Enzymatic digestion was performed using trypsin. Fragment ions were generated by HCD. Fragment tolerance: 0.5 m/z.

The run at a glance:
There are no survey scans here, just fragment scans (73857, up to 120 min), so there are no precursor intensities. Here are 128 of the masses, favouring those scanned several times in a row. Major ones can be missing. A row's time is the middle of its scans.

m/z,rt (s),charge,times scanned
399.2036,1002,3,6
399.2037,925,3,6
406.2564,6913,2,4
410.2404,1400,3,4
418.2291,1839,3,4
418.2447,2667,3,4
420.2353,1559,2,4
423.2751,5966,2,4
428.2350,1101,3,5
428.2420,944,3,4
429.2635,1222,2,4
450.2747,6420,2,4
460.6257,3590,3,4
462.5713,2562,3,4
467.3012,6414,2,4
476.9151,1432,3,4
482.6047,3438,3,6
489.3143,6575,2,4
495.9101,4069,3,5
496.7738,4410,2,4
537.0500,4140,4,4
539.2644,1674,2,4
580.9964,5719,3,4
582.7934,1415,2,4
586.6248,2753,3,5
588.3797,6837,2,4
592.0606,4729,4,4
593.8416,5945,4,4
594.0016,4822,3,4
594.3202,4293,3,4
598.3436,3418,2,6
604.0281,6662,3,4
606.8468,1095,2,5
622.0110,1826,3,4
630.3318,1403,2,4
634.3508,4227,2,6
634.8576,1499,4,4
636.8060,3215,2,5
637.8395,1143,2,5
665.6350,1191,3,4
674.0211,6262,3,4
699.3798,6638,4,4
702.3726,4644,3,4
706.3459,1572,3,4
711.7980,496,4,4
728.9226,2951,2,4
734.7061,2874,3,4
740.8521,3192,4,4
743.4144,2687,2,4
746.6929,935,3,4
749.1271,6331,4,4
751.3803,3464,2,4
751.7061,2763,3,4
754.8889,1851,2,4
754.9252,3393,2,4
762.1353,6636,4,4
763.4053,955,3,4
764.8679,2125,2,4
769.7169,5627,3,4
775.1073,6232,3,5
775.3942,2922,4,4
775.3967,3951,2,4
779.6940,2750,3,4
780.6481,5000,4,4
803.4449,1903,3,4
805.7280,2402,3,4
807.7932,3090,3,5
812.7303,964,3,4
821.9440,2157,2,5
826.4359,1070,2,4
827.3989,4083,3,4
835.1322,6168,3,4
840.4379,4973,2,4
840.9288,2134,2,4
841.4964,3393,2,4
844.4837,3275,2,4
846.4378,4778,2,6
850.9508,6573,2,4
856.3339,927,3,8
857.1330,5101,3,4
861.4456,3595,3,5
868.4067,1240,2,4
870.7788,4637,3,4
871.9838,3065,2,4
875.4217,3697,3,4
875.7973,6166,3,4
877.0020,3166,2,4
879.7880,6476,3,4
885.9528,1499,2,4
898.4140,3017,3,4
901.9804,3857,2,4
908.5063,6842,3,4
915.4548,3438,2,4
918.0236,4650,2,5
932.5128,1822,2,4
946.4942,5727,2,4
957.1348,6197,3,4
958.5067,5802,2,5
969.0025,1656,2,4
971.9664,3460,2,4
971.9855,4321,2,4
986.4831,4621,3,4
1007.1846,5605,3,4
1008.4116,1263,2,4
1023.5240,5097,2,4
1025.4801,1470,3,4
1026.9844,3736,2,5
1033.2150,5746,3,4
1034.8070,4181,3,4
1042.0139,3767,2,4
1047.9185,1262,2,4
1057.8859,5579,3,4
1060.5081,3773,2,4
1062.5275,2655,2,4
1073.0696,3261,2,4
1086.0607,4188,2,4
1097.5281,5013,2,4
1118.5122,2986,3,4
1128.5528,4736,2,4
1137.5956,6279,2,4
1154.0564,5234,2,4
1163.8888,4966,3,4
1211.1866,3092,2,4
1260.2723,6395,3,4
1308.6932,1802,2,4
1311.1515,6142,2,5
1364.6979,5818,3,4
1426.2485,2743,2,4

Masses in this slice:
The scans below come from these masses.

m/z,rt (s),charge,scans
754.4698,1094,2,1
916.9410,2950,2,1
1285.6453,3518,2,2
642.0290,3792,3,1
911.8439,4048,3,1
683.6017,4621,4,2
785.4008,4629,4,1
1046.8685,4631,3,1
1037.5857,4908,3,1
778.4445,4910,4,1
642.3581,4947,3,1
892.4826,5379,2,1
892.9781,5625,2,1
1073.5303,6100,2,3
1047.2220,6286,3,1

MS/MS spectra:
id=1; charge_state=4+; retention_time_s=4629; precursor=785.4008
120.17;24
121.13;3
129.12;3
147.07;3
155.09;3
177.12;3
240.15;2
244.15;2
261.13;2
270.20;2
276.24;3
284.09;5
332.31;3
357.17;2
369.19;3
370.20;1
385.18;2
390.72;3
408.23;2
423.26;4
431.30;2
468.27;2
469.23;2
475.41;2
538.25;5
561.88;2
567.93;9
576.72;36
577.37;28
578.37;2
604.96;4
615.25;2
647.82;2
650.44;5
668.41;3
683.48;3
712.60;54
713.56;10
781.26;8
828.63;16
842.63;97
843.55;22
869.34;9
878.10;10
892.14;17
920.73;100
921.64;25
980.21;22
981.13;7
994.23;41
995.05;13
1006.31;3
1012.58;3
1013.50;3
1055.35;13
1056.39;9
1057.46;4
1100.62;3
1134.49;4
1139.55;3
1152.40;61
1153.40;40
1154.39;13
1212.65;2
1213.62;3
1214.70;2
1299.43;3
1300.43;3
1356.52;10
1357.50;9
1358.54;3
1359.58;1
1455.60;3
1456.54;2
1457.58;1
Fragment ions: 147.07 = y1 +K | 423.26 = y3 +FE | 538.25 = y4 +D | 869.34 = y7 +TTE | 1055.35 = y9 +GE | 1152.40 = y10 +P | 576.72 = y10^2 | 1299.43 = y11 +F | 650.44 = y11^2 | 1356.52 = y12 +G | 1455.60 = y13 +V | 270.20 = b2 +LR | 390.72 = b7^2 | 567.93 = b10^2 +IQI | 712.60 = b13^2 +SSD | 842.63 = b15^2 +FI | 892.14 = b16^2 +V | 920.73 = b17^2 +G | 994.23 = b18^2 +F | 120.17 = imm. F | 1056.39 = y9+i | 1153.40 = y10+i | 1300.43 = y11+i | 1357.50 = y12+i | 1456.54 = y13+i
Likeliest peptide: LRAARPDIQISSDFIVGFPGETTEDFEK
Probability correct: 99%

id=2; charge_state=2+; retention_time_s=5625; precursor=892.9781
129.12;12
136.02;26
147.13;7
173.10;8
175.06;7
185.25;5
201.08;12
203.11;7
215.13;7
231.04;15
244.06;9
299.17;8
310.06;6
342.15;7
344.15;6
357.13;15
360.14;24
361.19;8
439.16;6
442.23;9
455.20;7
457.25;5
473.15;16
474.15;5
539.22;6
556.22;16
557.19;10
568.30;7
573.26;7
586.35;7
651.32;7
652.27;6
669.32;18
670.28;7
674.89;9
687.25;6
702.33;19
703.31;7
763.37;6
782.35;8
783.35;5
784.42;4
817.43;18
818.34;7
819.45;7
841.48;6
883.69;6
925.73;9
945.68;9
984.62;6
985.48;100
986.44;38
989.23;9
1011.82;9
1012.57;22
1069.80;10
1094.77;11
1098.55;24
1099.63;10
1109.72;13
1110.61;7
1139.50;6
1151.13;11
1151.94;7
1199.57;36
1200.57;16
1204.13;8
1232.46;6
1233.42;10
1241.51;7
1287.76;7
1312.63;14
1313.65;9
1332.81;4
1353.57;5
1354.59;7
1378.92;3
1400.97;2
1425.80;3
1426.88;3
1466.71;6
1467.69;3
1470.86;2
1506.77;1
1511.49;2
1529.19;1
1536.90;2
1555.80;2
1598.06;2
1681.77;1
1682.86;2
Fragment ions: 175.06 = y1 +R | 573.26 = y4 +VLW | 702.33 = y5 +E | 817.43 = y6 +N(+0.98) | 985.48 = y8 +PA | 1098.55 = y9 +L | 1199.57 = y10 +T | 1312.63 = y11 +L | 1425.80 = y12 +L | 231.04 = b2 +TE | 360.14 = b3 +E | 473.15 = b4 +L | 586.35 = b5 +L | 687.25 = b6 +T | 344.15 = y2-NH3 | 457.25 = y3-NH3 | 556.22 = y4-NH3 | 342.15 = b3-H2O | 455.20 = b4-H2O | 568.30 = b5-H2O | 669.32 = b6-H2O | 782.35 = b7-H2O | 203.11 = a2 | 703.31 = y5+i | 783.35 = b7-H2O+i | 818.34 = y6+i | 986.44 = y8+i | 1099.63 = y9+i | 1200.57 = y10+i | 1313.65 = y11+i | 1426.88 = y12+i
Likeliest peptide: TEELLTLPAN(+0.98)EVLWR
Probability correct: 98%

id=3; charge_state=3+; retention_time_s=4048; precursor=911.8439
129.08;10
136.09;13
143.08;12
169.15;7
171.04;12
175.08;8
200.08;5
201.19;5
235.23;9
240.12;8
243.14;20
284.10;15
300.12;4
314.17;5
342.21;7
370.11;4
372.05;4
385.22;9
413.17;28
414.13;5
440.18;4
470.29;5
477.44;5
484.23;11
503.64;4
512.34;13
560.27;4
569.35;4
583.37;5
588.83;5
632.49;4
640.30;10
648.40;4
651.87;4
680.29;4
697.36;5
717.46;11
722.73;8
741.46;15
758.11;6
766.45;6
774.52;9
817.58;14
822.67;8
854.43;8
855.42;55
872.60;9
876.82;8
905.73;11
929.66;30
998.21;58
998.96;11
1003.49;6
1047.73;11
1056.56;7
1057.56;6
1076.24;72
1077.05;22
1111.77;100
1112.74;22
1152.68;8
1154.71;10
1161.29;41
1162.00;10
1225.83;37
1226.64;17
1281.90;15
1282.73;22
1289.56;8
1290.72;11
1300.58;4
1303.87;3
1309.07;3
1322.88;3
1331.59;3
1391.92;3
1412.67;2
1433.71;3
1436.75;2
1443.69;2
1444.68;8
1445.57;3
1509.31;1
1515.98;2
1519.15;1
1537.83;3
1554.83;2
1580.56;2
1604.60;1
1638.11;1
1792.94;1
Fragment ions: nothing assigned
Likeliest peptide: unknown

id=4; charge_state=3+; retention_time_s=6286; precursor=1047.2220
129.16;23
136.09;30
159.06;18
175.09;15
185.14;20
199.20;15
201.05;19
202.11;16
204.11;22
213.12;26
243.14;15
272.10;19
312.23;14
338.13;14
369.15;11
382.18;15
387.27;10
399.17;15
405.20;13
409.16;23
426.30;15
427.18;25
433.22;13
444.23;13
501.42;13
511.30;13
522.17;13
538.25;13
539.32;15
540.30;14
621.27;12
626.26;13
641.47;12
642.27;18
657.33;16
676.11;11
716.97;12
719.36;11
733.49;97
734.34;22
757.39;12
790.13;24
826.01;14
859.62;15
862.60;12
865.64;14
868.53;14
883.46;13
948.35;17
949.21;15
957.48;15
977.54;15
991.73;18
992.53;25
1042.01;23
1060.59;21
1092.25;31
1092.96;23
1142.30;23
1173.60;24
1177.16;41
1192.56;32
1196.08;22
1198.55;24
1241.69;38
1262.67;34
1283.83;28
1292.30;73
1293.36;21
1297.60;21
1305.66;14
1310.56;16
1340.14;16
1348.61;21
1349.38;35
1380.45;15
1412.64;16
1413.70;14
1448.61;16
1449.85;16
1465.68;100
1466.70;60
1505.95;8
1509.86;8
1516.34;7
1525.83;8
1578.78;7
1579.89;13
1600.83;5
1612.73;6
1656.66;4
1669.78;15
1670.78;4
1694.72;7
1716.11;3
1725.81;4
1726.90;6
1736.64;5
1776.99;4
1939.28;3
Fragment ions: 204.11 = y2 +GK | 433.22 = y4 +NN(+0.98) | 1297.60 = y12 | 1465.68 = y14 +PA | 733.49 = y14^2 | 1578.78 = y15 +I | 790.13 = y15^2 | 1725.81 = y16 +F | 992.53 = y19^2 +SGL | 1092.25 = y21^2 +SL | 1177.16 = y23^2 +AV | 1241.69 = y24^2 +E | 1292.30 = y25^2 +T | 1348.61 = y26^2 +L | 1412.64 = y28^2 +GA | 444.23 = b6 | 957.48 = b11 | 129.16 = y1-H2O | 185.14 = b2-NH3 | 427.18 = b6-NH3 | 539.32 = b7-H2O | 1466.70 = y14+i
Likeliest peptide: SNGGGALTEAVSLSGLFIPAGPIVQVRDNN(+0.98)GK
Probability correct: 90%
Other candidates: SNGGGALTEAVSLSGLFIPAGPIVQVRDN(+0.98)NGK [5%]
Too few site-determining ions to place the modification firmly.

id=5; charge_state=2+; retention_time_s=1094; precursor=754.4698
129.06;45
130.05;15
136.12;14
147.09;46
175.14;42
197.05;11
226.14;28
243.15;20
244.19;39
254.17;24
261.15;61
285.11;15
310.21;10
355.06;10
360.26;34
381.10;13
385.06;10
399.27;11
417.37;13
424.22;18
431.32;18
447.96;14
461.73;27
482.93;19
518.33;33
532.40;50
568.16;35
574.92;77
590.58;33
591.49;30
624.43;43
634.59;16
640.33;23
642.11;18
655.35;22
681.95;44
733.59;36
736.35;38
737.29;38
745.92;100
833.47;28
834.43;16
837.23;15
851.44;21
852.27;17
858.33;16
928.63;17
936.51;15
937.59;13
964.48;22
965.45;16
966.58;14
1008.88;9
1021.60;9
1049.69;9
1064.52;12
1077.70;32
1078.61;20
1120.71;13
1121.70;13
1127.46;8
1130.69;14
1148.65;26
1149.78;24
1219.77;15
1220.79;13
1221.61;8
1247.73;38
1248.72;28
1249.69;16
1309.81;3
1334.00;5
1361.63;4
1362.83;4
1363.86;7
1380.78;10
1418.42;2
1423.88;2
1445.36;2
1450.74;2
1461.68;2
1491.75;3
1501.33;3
Fragment ions: 147.09 = y1 +K | 261.15 = y2 +N | 360.26 = y3 +V | 431.32 = y4 +A | 399.27 = b3 +LRE | 655.35 = b6 +GKA | 851.44 = b8 +PV | 964.48 = b9 +I | 482.93 = b9^2 | 1077.70 = b10 +L | 1148.65 = b11 +A | 574.92 = b11^2 | 1247.73 = b12 +V | 624.43 = b12^2 | 1361.63 = b13 +N | 129.06 = y1-H2O | 243.15 = y2-H2O | 640.33 = y6-NH3 | 833.47 = b8-H2O | 1130.69 = b11-H2O | 1049.69 = a10 | 1120.71 = a11 | 1219.77 = a12 | 745.92 = parent-H2O^2 | 965.45 = b9+i | 1078.61 = b10+i | 1149.78 = b11+i | 1248.72 = b12+i | 1362.83 = b13+i
Likeliest peptide: LREGKAPVILAVNK
Probability correct: 99%

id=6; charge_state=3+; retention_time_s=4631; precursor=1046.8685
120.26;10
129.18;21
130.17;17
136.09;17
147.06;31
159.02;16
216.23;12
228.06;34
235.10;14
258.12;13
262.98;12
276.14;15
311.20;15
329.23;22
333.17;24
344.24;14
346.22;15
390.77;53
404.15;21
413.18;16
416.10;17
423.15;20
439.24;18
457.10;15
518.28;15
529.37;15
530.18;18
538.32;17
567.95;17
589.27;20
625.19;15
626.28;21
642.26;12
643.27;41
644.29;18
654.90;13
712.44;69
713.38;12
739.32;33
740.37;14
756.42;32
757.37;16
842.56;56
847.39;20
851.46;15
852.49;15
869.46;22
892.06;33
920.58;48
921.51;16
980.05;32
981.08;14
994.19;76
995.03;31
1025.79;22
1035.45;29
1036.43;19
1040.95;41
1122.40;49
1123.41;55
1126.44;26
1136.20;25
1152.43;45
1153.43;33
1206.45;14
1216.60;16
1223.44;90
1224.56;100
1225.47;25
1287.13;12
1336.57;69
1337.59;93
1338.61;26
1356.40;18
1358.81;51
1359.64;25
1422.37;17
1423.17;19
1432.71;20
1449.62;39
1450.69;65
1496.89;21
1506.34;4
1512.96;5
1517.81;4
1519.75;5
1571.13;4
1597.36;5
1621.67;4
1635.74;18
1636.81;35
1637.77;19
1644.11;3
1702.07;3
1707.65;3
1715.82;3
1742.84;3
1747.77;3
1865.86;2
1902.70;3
The same neutral mass as scan 1, in a different charge state and at about the same time. The peaks in common include scan 1's b17^2, b18^2, y1, y3, y4, y7, y10 and y12.
Fragment ions: 147.06 = y1 +K | 276.14 = y2 +E | 423.15 = y3 +F | 538.32 = y4 +D | 869.46 = y7 +TTE | 1152.43 = y10 +PGE | 1356.40 = y12 +GF | 1715.82 = y15 +FIV | 1123.41 = y20^2 | 333.17 = b6^2 | 390.77 = b7^2 +D | 567.95 = b10^2 +IQI | 654.90 = b12^2 +SS | 712.44 = b13^2 +D | 1571.13 = b14 +F | 842.56 = b15^2 +I | 892.06 = b16^2 +V | 920.58 = b17^2 +G | 994.19 = b18^2 +F | 1358.81 = b25^2 | 1432.71 = b26^2 +F | 1496.89 = b27^2 +E | 129.18 = y1-H2O | 258.12 = y2-H2O | 851.46 = y7-H2O | 1423.17 = b26-H2O^2 | 1040.95 = parent-H2O^3 | 120.26 = imm. F | 1153.43 = y10+i
Likeliest peptide: LRAARPDIQISSDFIVGFPGETTEDFEK
Probability correct: 90%

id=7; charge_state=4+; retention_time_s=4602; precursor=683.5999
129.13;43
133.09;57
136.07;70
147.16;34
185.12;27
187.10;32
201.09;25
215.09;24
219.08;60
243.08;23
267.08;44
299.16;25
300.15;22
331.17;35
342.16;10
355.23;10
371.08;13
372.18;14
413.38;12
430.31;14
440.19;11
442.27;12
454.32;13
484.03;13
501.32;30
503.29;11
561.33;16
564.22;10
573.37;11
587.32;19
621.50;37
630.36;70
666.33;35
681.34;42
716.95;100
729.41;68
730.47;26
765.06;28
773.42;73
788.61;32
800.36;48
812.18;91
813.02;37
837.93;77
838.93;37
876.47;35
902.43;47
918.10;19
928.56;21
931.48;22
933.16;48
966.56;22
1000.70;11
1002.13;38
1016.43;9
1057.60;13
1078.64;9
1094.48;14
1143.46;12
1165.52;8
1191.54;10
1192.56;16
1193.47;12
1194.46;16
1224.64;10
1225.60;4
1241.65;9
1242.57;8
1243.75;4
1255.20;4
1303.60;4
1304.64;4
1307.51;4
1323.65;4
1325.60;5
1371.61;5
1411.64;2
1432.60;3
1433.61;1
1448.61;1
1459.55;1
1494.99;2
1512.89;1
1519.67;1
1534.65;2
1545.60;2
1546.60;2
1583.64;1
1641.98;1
Fragment ions: 147.16 = y1 +K | 331.17 = y3 +LA | 430.31 = y4 +V | 501.32 = y5 +A | 630.36 = y6 +E | 729.41 = y7 +V | 800.36 = y8 +A | 928.56 = y9 +Q | 1057.60 = y10 +E | 243.08 = b2 +NK | 372.18 = b3 +E | 681.34 = b11^2 | 1432.60 = b12 +A | 716.95 = b12^2 | 773.42 = b13^2 +L | 837.93 = b14^2 +E | 902.43 = b15^2 +E | 966.56 = b16^2 +Q | 1002.13 = b17^2 +A | 129.13 = y1-H2O | 201.09 = y2-NH3 | 355.23 = b3-NH3 | 215.09 = a2 | 1192.56 = b21-NH3^2 or b21-H2O^2 | 730.47 = y7+i | 1433.61 = b12+i
Likeliest peptide: NKELM(+15.99)DNMRNVALEEQAVEAVLAK
Probability correct: 50%
Other candidates: NKELMDNM(+15.99)RNVALEEQAVEAVLAK [45%]
Too few site-determining ions to place the modification firmly.

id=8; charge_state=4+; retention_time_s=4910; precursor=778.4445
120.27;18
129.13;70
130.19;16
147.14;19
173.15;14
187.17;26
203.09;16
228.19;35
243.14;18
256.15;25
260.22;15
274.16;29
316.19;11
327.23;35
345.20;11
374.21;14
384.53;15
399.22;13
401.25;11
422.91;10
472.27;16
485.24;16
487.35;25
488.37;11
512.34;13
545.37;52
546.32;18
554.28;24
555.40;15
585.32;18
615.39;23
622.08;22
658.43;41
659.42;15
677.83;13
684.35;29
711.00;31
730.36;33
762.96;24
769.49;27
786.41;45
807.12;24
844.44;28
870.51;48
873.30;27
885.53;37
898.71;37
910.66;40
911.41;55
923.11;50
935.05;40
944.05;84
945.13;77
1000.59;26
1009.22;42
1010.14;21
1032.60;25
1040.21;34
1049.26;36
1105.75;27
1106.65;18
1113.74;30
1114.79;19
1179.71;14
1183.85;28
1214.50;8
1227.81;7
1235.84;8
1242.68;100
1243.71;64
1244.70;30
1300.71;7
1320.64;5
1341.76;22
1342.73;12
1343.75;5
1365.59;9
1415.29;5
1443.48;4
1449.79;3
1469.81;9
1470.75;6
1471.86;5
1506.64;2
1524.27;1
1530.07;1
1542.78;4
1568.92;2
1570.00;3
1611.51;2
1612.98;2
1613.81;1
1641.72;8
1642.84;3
Fragment ions: 147.14 = y1 +K | 260.22 = y2 +I | 545.37 = y5 +GEV | 658.43 = y6 +I | 786.41 = y7 +Q | 885.53 = y8 +V | 1032.60 = y9 +F | 1242.68 = y11 +PL | 622.08 = y11^2 | 1341.76 = y12 +V | 1568.92 = y14 +VK | 898.71 = y17^2 +GAV | 1049.26 = y20^2 +LST | 1183.85 = y23^2 +PAT | 923.11 = y28^3 | 274.16 = b3 +GDT | 345.20 = b4 +A | 1214.50 = b14 | 1542.78 = b18 | 1641.72 = b19 +V | 935.05 = b21^2 +KV | 1040.21 = b23^2 +PL | 1113.74 = b24^2 +F | 129.13 = y1-H2O | 243.14 = y2-NH3 | 769.49 = y7-NH3 | 256.15 = b3-H2O | 485.24 = b6-H2O | 677.83 = b16-H2O^2 | 762.96 = b18-H2O^2 | 173.15 = b2 or b4^2 | 870.51 = y16^2 or y26^3 | 1469.81 = y13 or y30^2 | 546.32 = y5+i | 659.42 = y6+i | 1243.71 = y11+i | 1342.73 = y12+i | 1642.84 = b19+i
Likeliest peptide: GDTAGTGGKPATLSTGAVVKVPLFVQIGEVIK
Probability correct: 99%

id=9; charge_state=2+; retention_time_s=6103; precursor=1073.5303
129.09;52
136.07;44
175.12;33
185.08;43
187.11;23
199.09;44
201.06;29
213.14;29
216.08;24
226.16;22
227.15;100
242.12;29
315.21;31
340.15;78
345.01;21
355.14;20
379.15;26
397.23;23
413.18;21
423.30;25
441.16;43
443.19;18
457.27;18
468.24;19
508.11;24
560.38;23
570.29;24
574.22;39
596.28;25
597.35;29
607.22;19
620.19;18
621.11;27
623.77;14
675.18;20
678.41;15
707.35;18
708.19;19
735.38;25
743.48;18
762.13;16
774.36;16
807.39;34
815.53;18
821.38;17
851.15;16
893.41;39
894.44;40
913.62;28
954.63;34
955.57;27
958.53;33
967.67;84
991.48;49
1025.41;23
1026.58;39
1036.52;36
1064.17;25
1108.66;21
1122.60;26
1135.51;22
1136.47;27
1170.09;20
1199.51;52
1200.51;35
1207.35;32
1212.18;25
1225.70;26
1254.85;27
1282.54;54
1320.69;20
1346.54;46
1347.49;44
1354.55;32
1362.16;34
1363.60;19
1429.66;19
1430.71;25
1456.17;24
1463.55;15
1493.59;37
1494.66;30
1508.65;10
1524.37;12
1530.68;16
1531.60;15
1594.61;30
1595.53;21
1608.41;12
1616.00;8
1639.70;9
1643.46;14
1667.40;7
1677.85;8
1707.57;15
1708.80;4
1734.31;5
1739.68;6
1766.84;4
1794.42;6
Fragment ions: 175.12 = y1 +R | 379.15 = y3 +GM(+15.99) | 508.11 = y4 +E | 607.22 = y5 +V | 807.39 = y7 +SL | 1036.52 = y9 +DN | 1199.51 = y10 +Y | 1346.54 = y11 +F | 1493.59 = y12 +F | 1594.61 = y13 +T | 967.67 = y16^2 +PEL | 213.14 = b2 +IV | 1225.70 = b10 | 185.08 = a2 | 136.07 = imm. Y | 1200.51 = y10+i | 1347.49 = y11+i | 1494.66 = y12+i | 1595.53 = y13+i
Likeliest peptide: IVPELTFFYDNSLVEGM(+15.99)R
Probability correct: 99%

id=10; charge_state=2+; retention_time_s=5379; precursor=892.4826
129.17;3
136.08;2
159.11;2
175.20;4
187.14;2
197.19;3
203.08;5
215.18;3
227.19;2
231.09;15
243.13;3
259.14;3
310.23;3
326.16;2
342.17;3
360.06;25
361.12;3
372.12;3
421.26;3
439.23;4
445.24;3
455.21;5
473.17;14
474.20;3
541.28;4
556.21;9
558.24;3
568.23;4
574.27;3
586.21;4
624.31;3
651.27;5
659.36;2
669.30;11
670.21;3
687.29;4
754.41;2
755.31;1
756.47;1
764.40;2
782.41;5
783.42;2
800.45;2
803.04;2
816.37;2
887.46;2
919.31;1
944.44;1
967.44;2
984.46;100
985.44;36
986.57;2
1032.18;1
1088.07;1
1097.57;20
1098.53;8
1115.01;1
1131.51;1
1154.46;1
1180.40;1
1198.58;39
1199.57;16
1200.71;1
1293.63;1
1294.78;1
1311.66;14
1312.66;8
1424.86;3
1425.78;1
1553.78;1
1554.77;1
Against scan 2, the neutral mass is about 0.99 Da lighter. Recurring here: that scan's b2, b3, b4, b5, b6 and y1.
Fragment ions: 175.20 = y1 +R | 361.12 = y2 +W | 474.20 = y3 +L | 816.37 = y6 +NEV | 887.46 = y7 +A | 984.46 = y8 +P | 1097.57 = y9 +L | 1198.58 = y10 +T | 1311.66 = y11 +L | 1424.86 = y12 +L | 231.09 = b2 +TE | 360.06 = b3 +E | 473.17 = b4 +L | 586.21 = b5 +L | 687.29 = b6 +T | 800.45 = b7 +L | 556.21 = y4-NH3 | 967.44 = y8-NH3 | 342.17 = b3-H2O | 455.21 = b4-H2O | 568.23 = b5-H2O | 669.30 = b6-H2O | 782.41 = b7-H2O | 203.08 = a2 | 445.24 = a4 | 558.24 = a5 | 670.21 = b6-H2O+i | 783.42 = b7-H2O+i | 985.44 = y8+i | 1098.53 = y9+i | 1199.57 = y10+i | 1312.66 = y11+i | 1425.78 = y12+i
Likeliest peptide: TEELLTLPANEVLWR
Probability correct: 99%

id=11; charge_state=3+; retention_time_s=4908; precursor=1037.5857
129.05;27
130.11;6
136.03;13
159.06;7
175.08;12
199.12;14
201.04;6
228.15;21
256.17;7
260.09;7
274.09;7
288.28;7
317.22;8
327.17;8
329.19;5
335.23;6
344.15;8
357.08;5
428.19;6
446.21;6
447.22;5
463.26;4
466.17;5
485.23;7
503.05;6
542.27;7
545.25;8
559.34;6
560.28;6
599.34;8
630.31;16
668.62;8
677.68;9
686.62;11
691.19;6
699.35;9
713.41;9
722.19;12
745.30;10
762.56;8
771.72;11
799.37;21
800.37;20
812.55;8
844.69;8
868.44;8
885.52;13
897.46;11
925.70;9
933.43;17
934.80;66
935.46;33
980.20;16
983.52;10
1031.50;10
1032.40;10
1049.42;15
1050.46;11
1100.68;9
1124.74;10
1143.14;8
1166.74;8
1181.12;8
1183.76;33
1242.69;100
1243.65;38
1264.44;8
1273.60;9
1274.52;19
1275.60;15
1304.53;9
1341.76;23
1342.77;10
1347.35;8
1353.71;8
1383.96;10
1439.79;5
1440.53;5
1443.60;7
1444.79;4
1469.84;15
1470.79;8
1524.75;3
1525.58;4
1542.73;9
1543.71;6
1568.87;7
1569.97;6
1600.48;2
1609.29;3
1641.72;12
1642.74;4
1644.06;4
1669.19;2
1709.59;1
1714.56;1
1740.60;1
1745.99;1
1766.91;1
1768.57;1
Same neutral mass as scan 8, at another charge and at about the same time. The peaks in common include scan 8's y2, y5, y8, y11, y12, y14, y20^2 and y23^2.
Fragment ions: 260.09 = y2 +IK | 545.25 = y5 +GEV | 885.52 = y8 +VQI | 1242.69 = y11 +PLF | 1341.76 = y12 +V | 1469.84 = y13 +K | 1568.87 = y14 +V | 1049.42 = y20^2 | 1183.76 = y23^2 +PAT | 1304.53 = y26^2 +GGK | 1383.96 = y28^2 +GT | 980.20 = y30^3 +TA | 274.09 = b3 +GDT | 503.05 = b6 +AGT | 745.30 = b9 +GGK | 686.62 = b16^2 | 1443.60 = b17 +A | 722.19 = b17^2 | 1542.73 = b18 +V | 771.72 = b18^2 | 1641.72 = b19 +V | 934.80 = b21^2 +KV | 129.05 = y1-H2O | 868.44 = y8-NH3 | 327.17 = b4-H2O | 485.23 = b6-H2O | 542.27 = b7-H2O | 713.41 = b17-H2O^2 | 1524.75 = b18-H2O | 983.52 = b22^2 or y19-H2O^2 | 1243.65 = y11+i | 1342.77 = y12+i | 1444.79 = b17+i | 1470.79 = y13+i | 1543.71 = b18+i | 1569.97 = y14+i | 1642.74 = b19+i
Likeliest peptide: GDTAGTGGKPATLSTGAVVKVPLFVQIGEVIK
Probability correct: 98%

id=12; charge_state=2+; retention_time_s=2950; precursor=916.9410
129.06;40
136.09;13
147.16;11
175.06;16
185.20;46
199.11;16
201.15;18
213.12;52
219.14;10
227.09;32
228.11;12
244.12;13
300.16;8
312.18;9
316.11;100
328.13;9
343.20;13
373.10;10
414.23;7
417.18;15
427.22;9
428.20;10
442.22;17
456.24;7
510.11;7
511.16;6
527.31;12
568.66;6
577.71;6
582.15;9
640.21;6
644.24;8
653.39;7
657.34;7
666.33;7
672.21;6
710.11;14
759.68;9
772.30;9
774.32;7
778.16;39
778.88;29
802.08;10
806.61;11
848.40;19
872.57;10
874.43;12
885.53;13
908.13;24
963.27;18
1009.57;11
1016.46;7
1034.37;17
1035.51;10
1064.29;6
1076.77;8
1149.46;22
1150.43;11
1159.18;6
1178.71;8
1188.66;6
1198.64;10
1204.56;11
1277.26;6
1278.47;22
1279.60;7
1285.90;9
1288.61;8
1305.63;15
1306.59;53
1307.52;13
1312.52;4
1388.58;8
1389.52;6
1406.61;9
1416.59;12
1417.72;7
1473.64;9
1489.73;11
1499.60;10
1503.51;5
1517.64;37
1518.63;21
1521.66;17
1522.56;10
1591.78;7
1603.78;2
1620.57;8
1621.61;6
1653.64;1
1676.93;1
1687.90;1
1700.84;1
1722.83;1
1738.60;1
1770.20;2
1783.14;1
Fragment ions: 219.14 = y2 +EA | 316.11 = y3 +P | 417.18 = y4 +T | 848.40 = y8 | 963.27 = y9 +D | 1034.37 = y10 +A | 1149.46 = y11 +D | 1278.47 = y12 +E | 640.21 = y12^2 | 1406.61 = y13 +Q | 1521.66 = y14 +D | 1620.57 = y15 +V | 213.12 = b2 +LV | 312.18 = b3 +V | 427.22 = b4 +D | 1198.64 = b11 | 1416.59 = b13 +FA | 1517.64 = b14 +T | 872.57 = b16^2 +PE | 774.32 = y7-NH3 | 1016.46 = y10-H2O | 1388.58 = y13-H2O | 1503.51 = y14-H2O | 666.33 = b6-H2O | 1499.60 = b14-H2O | 185.20 = a2 | 527.31 = a5 | 908.13 = parent-H2O^2 | 1035.51 = y10+i | 1150.43 = y11+i | 1279.60 = y12+i | 1417.72 = b13+i | 1518.63 = b14+i | 1522.56 = y14+i | 1621.61 = y15+i
Likeliest peptide: LVVDQEDADGRFATPEA
Probability correct: 99%

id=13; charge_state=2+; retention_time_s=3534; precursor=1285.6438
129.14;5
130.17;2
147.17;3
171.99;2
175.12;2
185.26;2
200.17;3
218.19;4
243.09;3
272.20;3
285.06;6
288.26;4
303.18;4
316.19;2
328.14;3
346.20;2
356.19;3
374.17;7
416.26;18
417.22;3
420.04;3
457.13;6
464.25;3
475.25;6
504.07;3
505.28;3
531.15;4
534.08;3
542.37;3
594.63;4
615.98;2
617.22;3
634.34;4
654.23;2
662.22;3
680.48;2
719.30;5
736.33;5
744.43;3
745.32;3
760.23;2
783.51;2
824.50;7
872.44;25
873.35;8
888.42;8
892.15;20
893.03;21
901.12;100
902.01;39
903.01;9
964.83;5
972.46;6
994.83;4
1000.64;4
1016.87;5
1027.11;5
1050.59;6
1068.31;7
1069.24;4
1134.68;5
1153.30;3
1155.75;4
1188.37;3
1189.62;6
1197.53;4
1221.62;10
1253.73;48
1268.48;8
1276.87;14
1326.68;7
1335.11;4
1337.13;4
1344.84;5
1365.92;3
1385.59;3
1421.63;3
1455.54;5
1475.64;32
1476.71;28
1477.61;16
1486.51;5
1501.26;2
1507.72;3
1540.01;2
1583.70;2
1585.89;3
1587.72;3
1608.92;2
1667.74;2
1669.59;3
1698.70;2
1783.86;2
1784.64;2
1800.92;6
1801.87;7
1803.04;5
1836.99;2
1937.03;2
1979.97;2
Fragment ions: 147.17 = y1 +K | 416.26 = y3 +LR | 531.15 = y4 +D | 662.22 = y5 +M | 872.44 = y7 +PI | 1000.64 = y8 +K | 1344.84 = y11 +VNM | 1587.72 = y13 +NE | 1937.03 = y16 +TTF | 374.17 = b4 | 634.34 = b6 +M(+15.99)L | 1698.70 = b15 | 129.14 = y1-H2O | 1326.68 = y11-H2O | 356.19 = b4-H2O | 504.07 = b5-NH3 | 617.22 = b6-NH3 | 1421.63 = b13-H2O | 346.20 = a4 | 1276.87 = parent-H2O^2 | 417.22 = y3+i | 873.35 = y7+i
Likeliest peptide: NSTAM(+15.99)LTTFNEVNMKPIMDLRK
Probability correct: 98%

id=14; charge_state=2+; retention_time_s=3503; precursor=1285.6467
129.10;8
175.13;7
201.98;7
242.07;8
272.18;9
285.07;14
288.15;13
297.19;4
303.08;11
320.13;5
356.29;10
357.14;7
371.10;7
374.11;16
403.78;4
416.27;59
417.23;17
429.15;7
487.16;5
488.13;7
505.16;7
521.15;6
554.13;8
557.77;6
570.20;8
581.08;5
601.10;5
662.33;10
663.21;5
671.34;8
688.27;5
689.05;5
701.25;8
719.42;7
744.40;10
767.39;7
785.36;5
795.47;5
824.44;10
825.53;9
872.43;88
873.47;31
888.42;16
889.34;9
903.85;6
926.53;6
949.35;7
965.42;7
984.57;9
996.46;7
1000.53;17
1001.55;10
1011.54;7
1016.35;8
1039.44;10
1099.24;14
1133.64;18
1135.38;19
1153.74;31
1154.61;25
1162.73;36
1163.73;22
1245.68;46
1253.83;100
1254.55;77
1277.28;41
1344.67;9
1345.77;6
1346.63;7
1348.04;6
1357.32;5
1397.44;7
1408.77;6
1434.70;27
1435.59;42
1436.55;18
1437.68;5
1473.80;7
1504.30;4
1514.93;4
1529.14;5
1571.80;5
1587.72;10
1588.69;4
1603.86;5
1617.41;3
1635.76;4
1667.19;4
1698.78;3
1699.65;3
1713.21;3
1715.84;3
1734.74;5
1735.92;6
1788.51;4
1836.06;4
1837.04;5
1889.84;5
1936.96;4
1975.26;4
Same precursor as scan 13. The peaks in common include that scan's b15, y3, y5, y7, y8, y11, y13 and y16.
Fragment ions: 416.27 = y3 +LRK | 662.33 = y5 +MD | 872.43 = y7 +PI | 1000.53 = y8 +K | 1245.68 = y10 +NM | 1344.67 = y11 +V | 1473.80 = y12 +E | 1587.72 = y13 +N | 1936.96 = y16 +TTF | 1099.24 = y18^2 +M(+15.99)L | 201.98 = b2 +NS | 374.11 = b4 +TA | 521.15 = b5 +M(+15.99) | 1698.78 = b15 | 129.10 = y1-H2O | 285.07 = b3-H2O | 965.42 = b9-H2O | 303.08 = b3 or y2 | 417.23 = y3+i | 663.21 = y5+i | 873.47 = y7+i | 1001.55 = y8+i | 1345.77 = y11+i | 1588.69 = y13+i | 1699.65 = b15+i
Likeliest peptide: NSTAM(+15.99)LTTFNEVNMKPIMDLRK
Probability correct: 55%
Other candidates: NSTAMLTTFNEVNM(+15.99)KPIMDLRK [40%]
Too few site-determining ions to place the modification firmly.

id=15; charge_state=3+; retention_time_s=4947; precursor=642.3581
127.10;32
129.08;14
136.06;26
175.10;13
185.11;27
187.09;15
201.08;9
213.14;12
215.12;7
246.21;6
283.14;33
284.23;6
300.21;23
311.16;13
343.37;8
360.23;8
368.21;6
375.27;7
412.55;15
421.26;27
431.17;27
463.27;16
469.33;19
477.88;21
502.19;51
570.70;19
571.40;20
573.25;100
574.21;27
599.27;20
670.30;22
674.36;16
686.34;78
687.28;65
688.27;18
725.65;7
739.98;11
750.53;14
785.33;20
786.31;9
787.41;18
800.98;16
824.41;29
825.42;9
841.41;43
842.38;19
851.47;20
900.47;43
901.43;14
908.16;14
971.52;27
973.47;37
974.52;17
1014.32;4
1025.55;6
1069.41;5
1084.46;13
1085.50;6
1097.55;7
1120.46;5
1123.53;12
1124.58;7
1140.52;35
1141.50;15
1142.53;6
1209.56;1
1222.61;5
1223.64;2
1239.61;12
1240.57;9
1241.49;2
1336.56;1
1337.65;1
Fragment ions: 175.10 = y1 +R | 246.21 = y2 +A | 360.23 = y3 +N | 431.17 = y4 +A | 502.19 = y5 +A | 573.25 = y6 +A | 686.34 = y7 +L | 785.33 = y8 +V | 900.47 = y9 +D | 971.52 = y10 +A | 1084.46 = y11 +L | 599.27 = b5 | 300.21 = b5^2 | 670.30 = b6 +A | 841.41 = b7 +K(+43.01) | 421.26 = b7^2 | 1025.55 = b9 +LA | 1140.52 = b10 +D | 570.70 = b10^2 | 1239.61 = b11 +V | 824.41 = b7-NH3 | 1123.53 = b10-NH3 | 1222.61 = b11-NH3 | 129.08 = a1 | 477.88 = b8^2 or y10-NH3^2 | 574.21 = y6+i | 786.31 = y8+i | 825.42 = b7-NH3+i | 842.38 = b7+i | 901.43 = y9+i | 1085.50 = y11+i | 1124.58 = b10-NH3+i | 1141.50 = b10+i | 1223.64 = b11-NH3+i | 1240.57 = b11+i
Likeliest peptide: RAELEAK(+43.01)LADVLAAANAR
Probability correct: 90%

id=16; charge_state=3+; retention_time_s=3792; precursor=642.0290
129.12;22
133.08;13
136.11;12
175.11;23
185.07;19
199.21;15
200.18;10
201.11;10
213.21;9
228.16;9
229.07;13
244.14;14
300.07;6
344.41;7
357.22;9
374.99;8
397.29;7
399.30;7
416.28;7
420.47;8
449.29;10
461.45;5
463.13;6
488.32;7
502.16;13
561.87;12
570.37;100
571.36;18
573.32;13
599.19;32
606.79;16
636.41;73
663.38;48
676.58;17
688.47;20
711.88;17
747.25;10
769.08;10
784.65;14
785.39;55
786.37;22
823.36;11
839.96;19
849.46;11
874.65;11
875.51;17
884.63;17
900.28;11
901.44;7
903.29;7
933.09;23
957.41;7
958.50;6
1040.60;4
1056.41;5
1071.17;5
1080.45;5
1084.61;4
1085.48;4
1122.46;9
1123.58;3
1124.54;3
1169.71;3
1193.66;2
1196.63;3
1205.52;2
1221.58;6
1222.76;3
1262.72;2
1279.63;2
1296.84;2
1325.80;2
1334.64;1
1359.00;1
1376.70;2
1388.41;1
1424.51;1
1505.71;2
Fragment ions: nothing assigned
Likeliest peptide: unknown

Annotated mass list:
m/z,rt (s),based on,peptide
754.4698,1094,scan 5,LREGKAPVILAVNK
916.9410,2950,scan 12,LVVDQEDADGRFATPEA
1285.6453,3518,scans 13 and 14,NSTAM(+15.99)LTTFNEVNMKPIMDLRK
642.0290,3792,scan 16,unlabelled
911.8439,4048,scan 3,unlabelled
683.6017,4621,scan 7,NKELM(+15.99)DNMRNVALEEQAVEAVLAK (site uncertain)
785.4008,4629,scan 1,LRAARPDIQISSDFIVGFPGETTEDFEK
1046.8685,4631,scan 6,LRAARPDIQISSDFIVGFPGETTEDFEK
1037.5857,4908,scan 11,GDTAGTGGKPATLSTGAVVKVPLFVQIGEVIK
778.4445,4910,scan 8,GDTAGTGGKPATLSTGAVVKVPLFVQIGEVIK
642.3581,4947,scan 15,RAELEAK(+43.01)LADVLAAANAR
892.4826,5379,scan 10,TEELLTLPANEVLWR
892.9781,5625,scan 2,TEELLTLPAN(+0.98)EVLWR
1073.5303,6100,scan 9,IVPELTFFYDNSLVEGM(+15.99)R
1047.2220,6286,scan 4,SNGGGALTEAVSLSGLFIPAGPIVQVRDNN(+0.98)GK (site uncertain)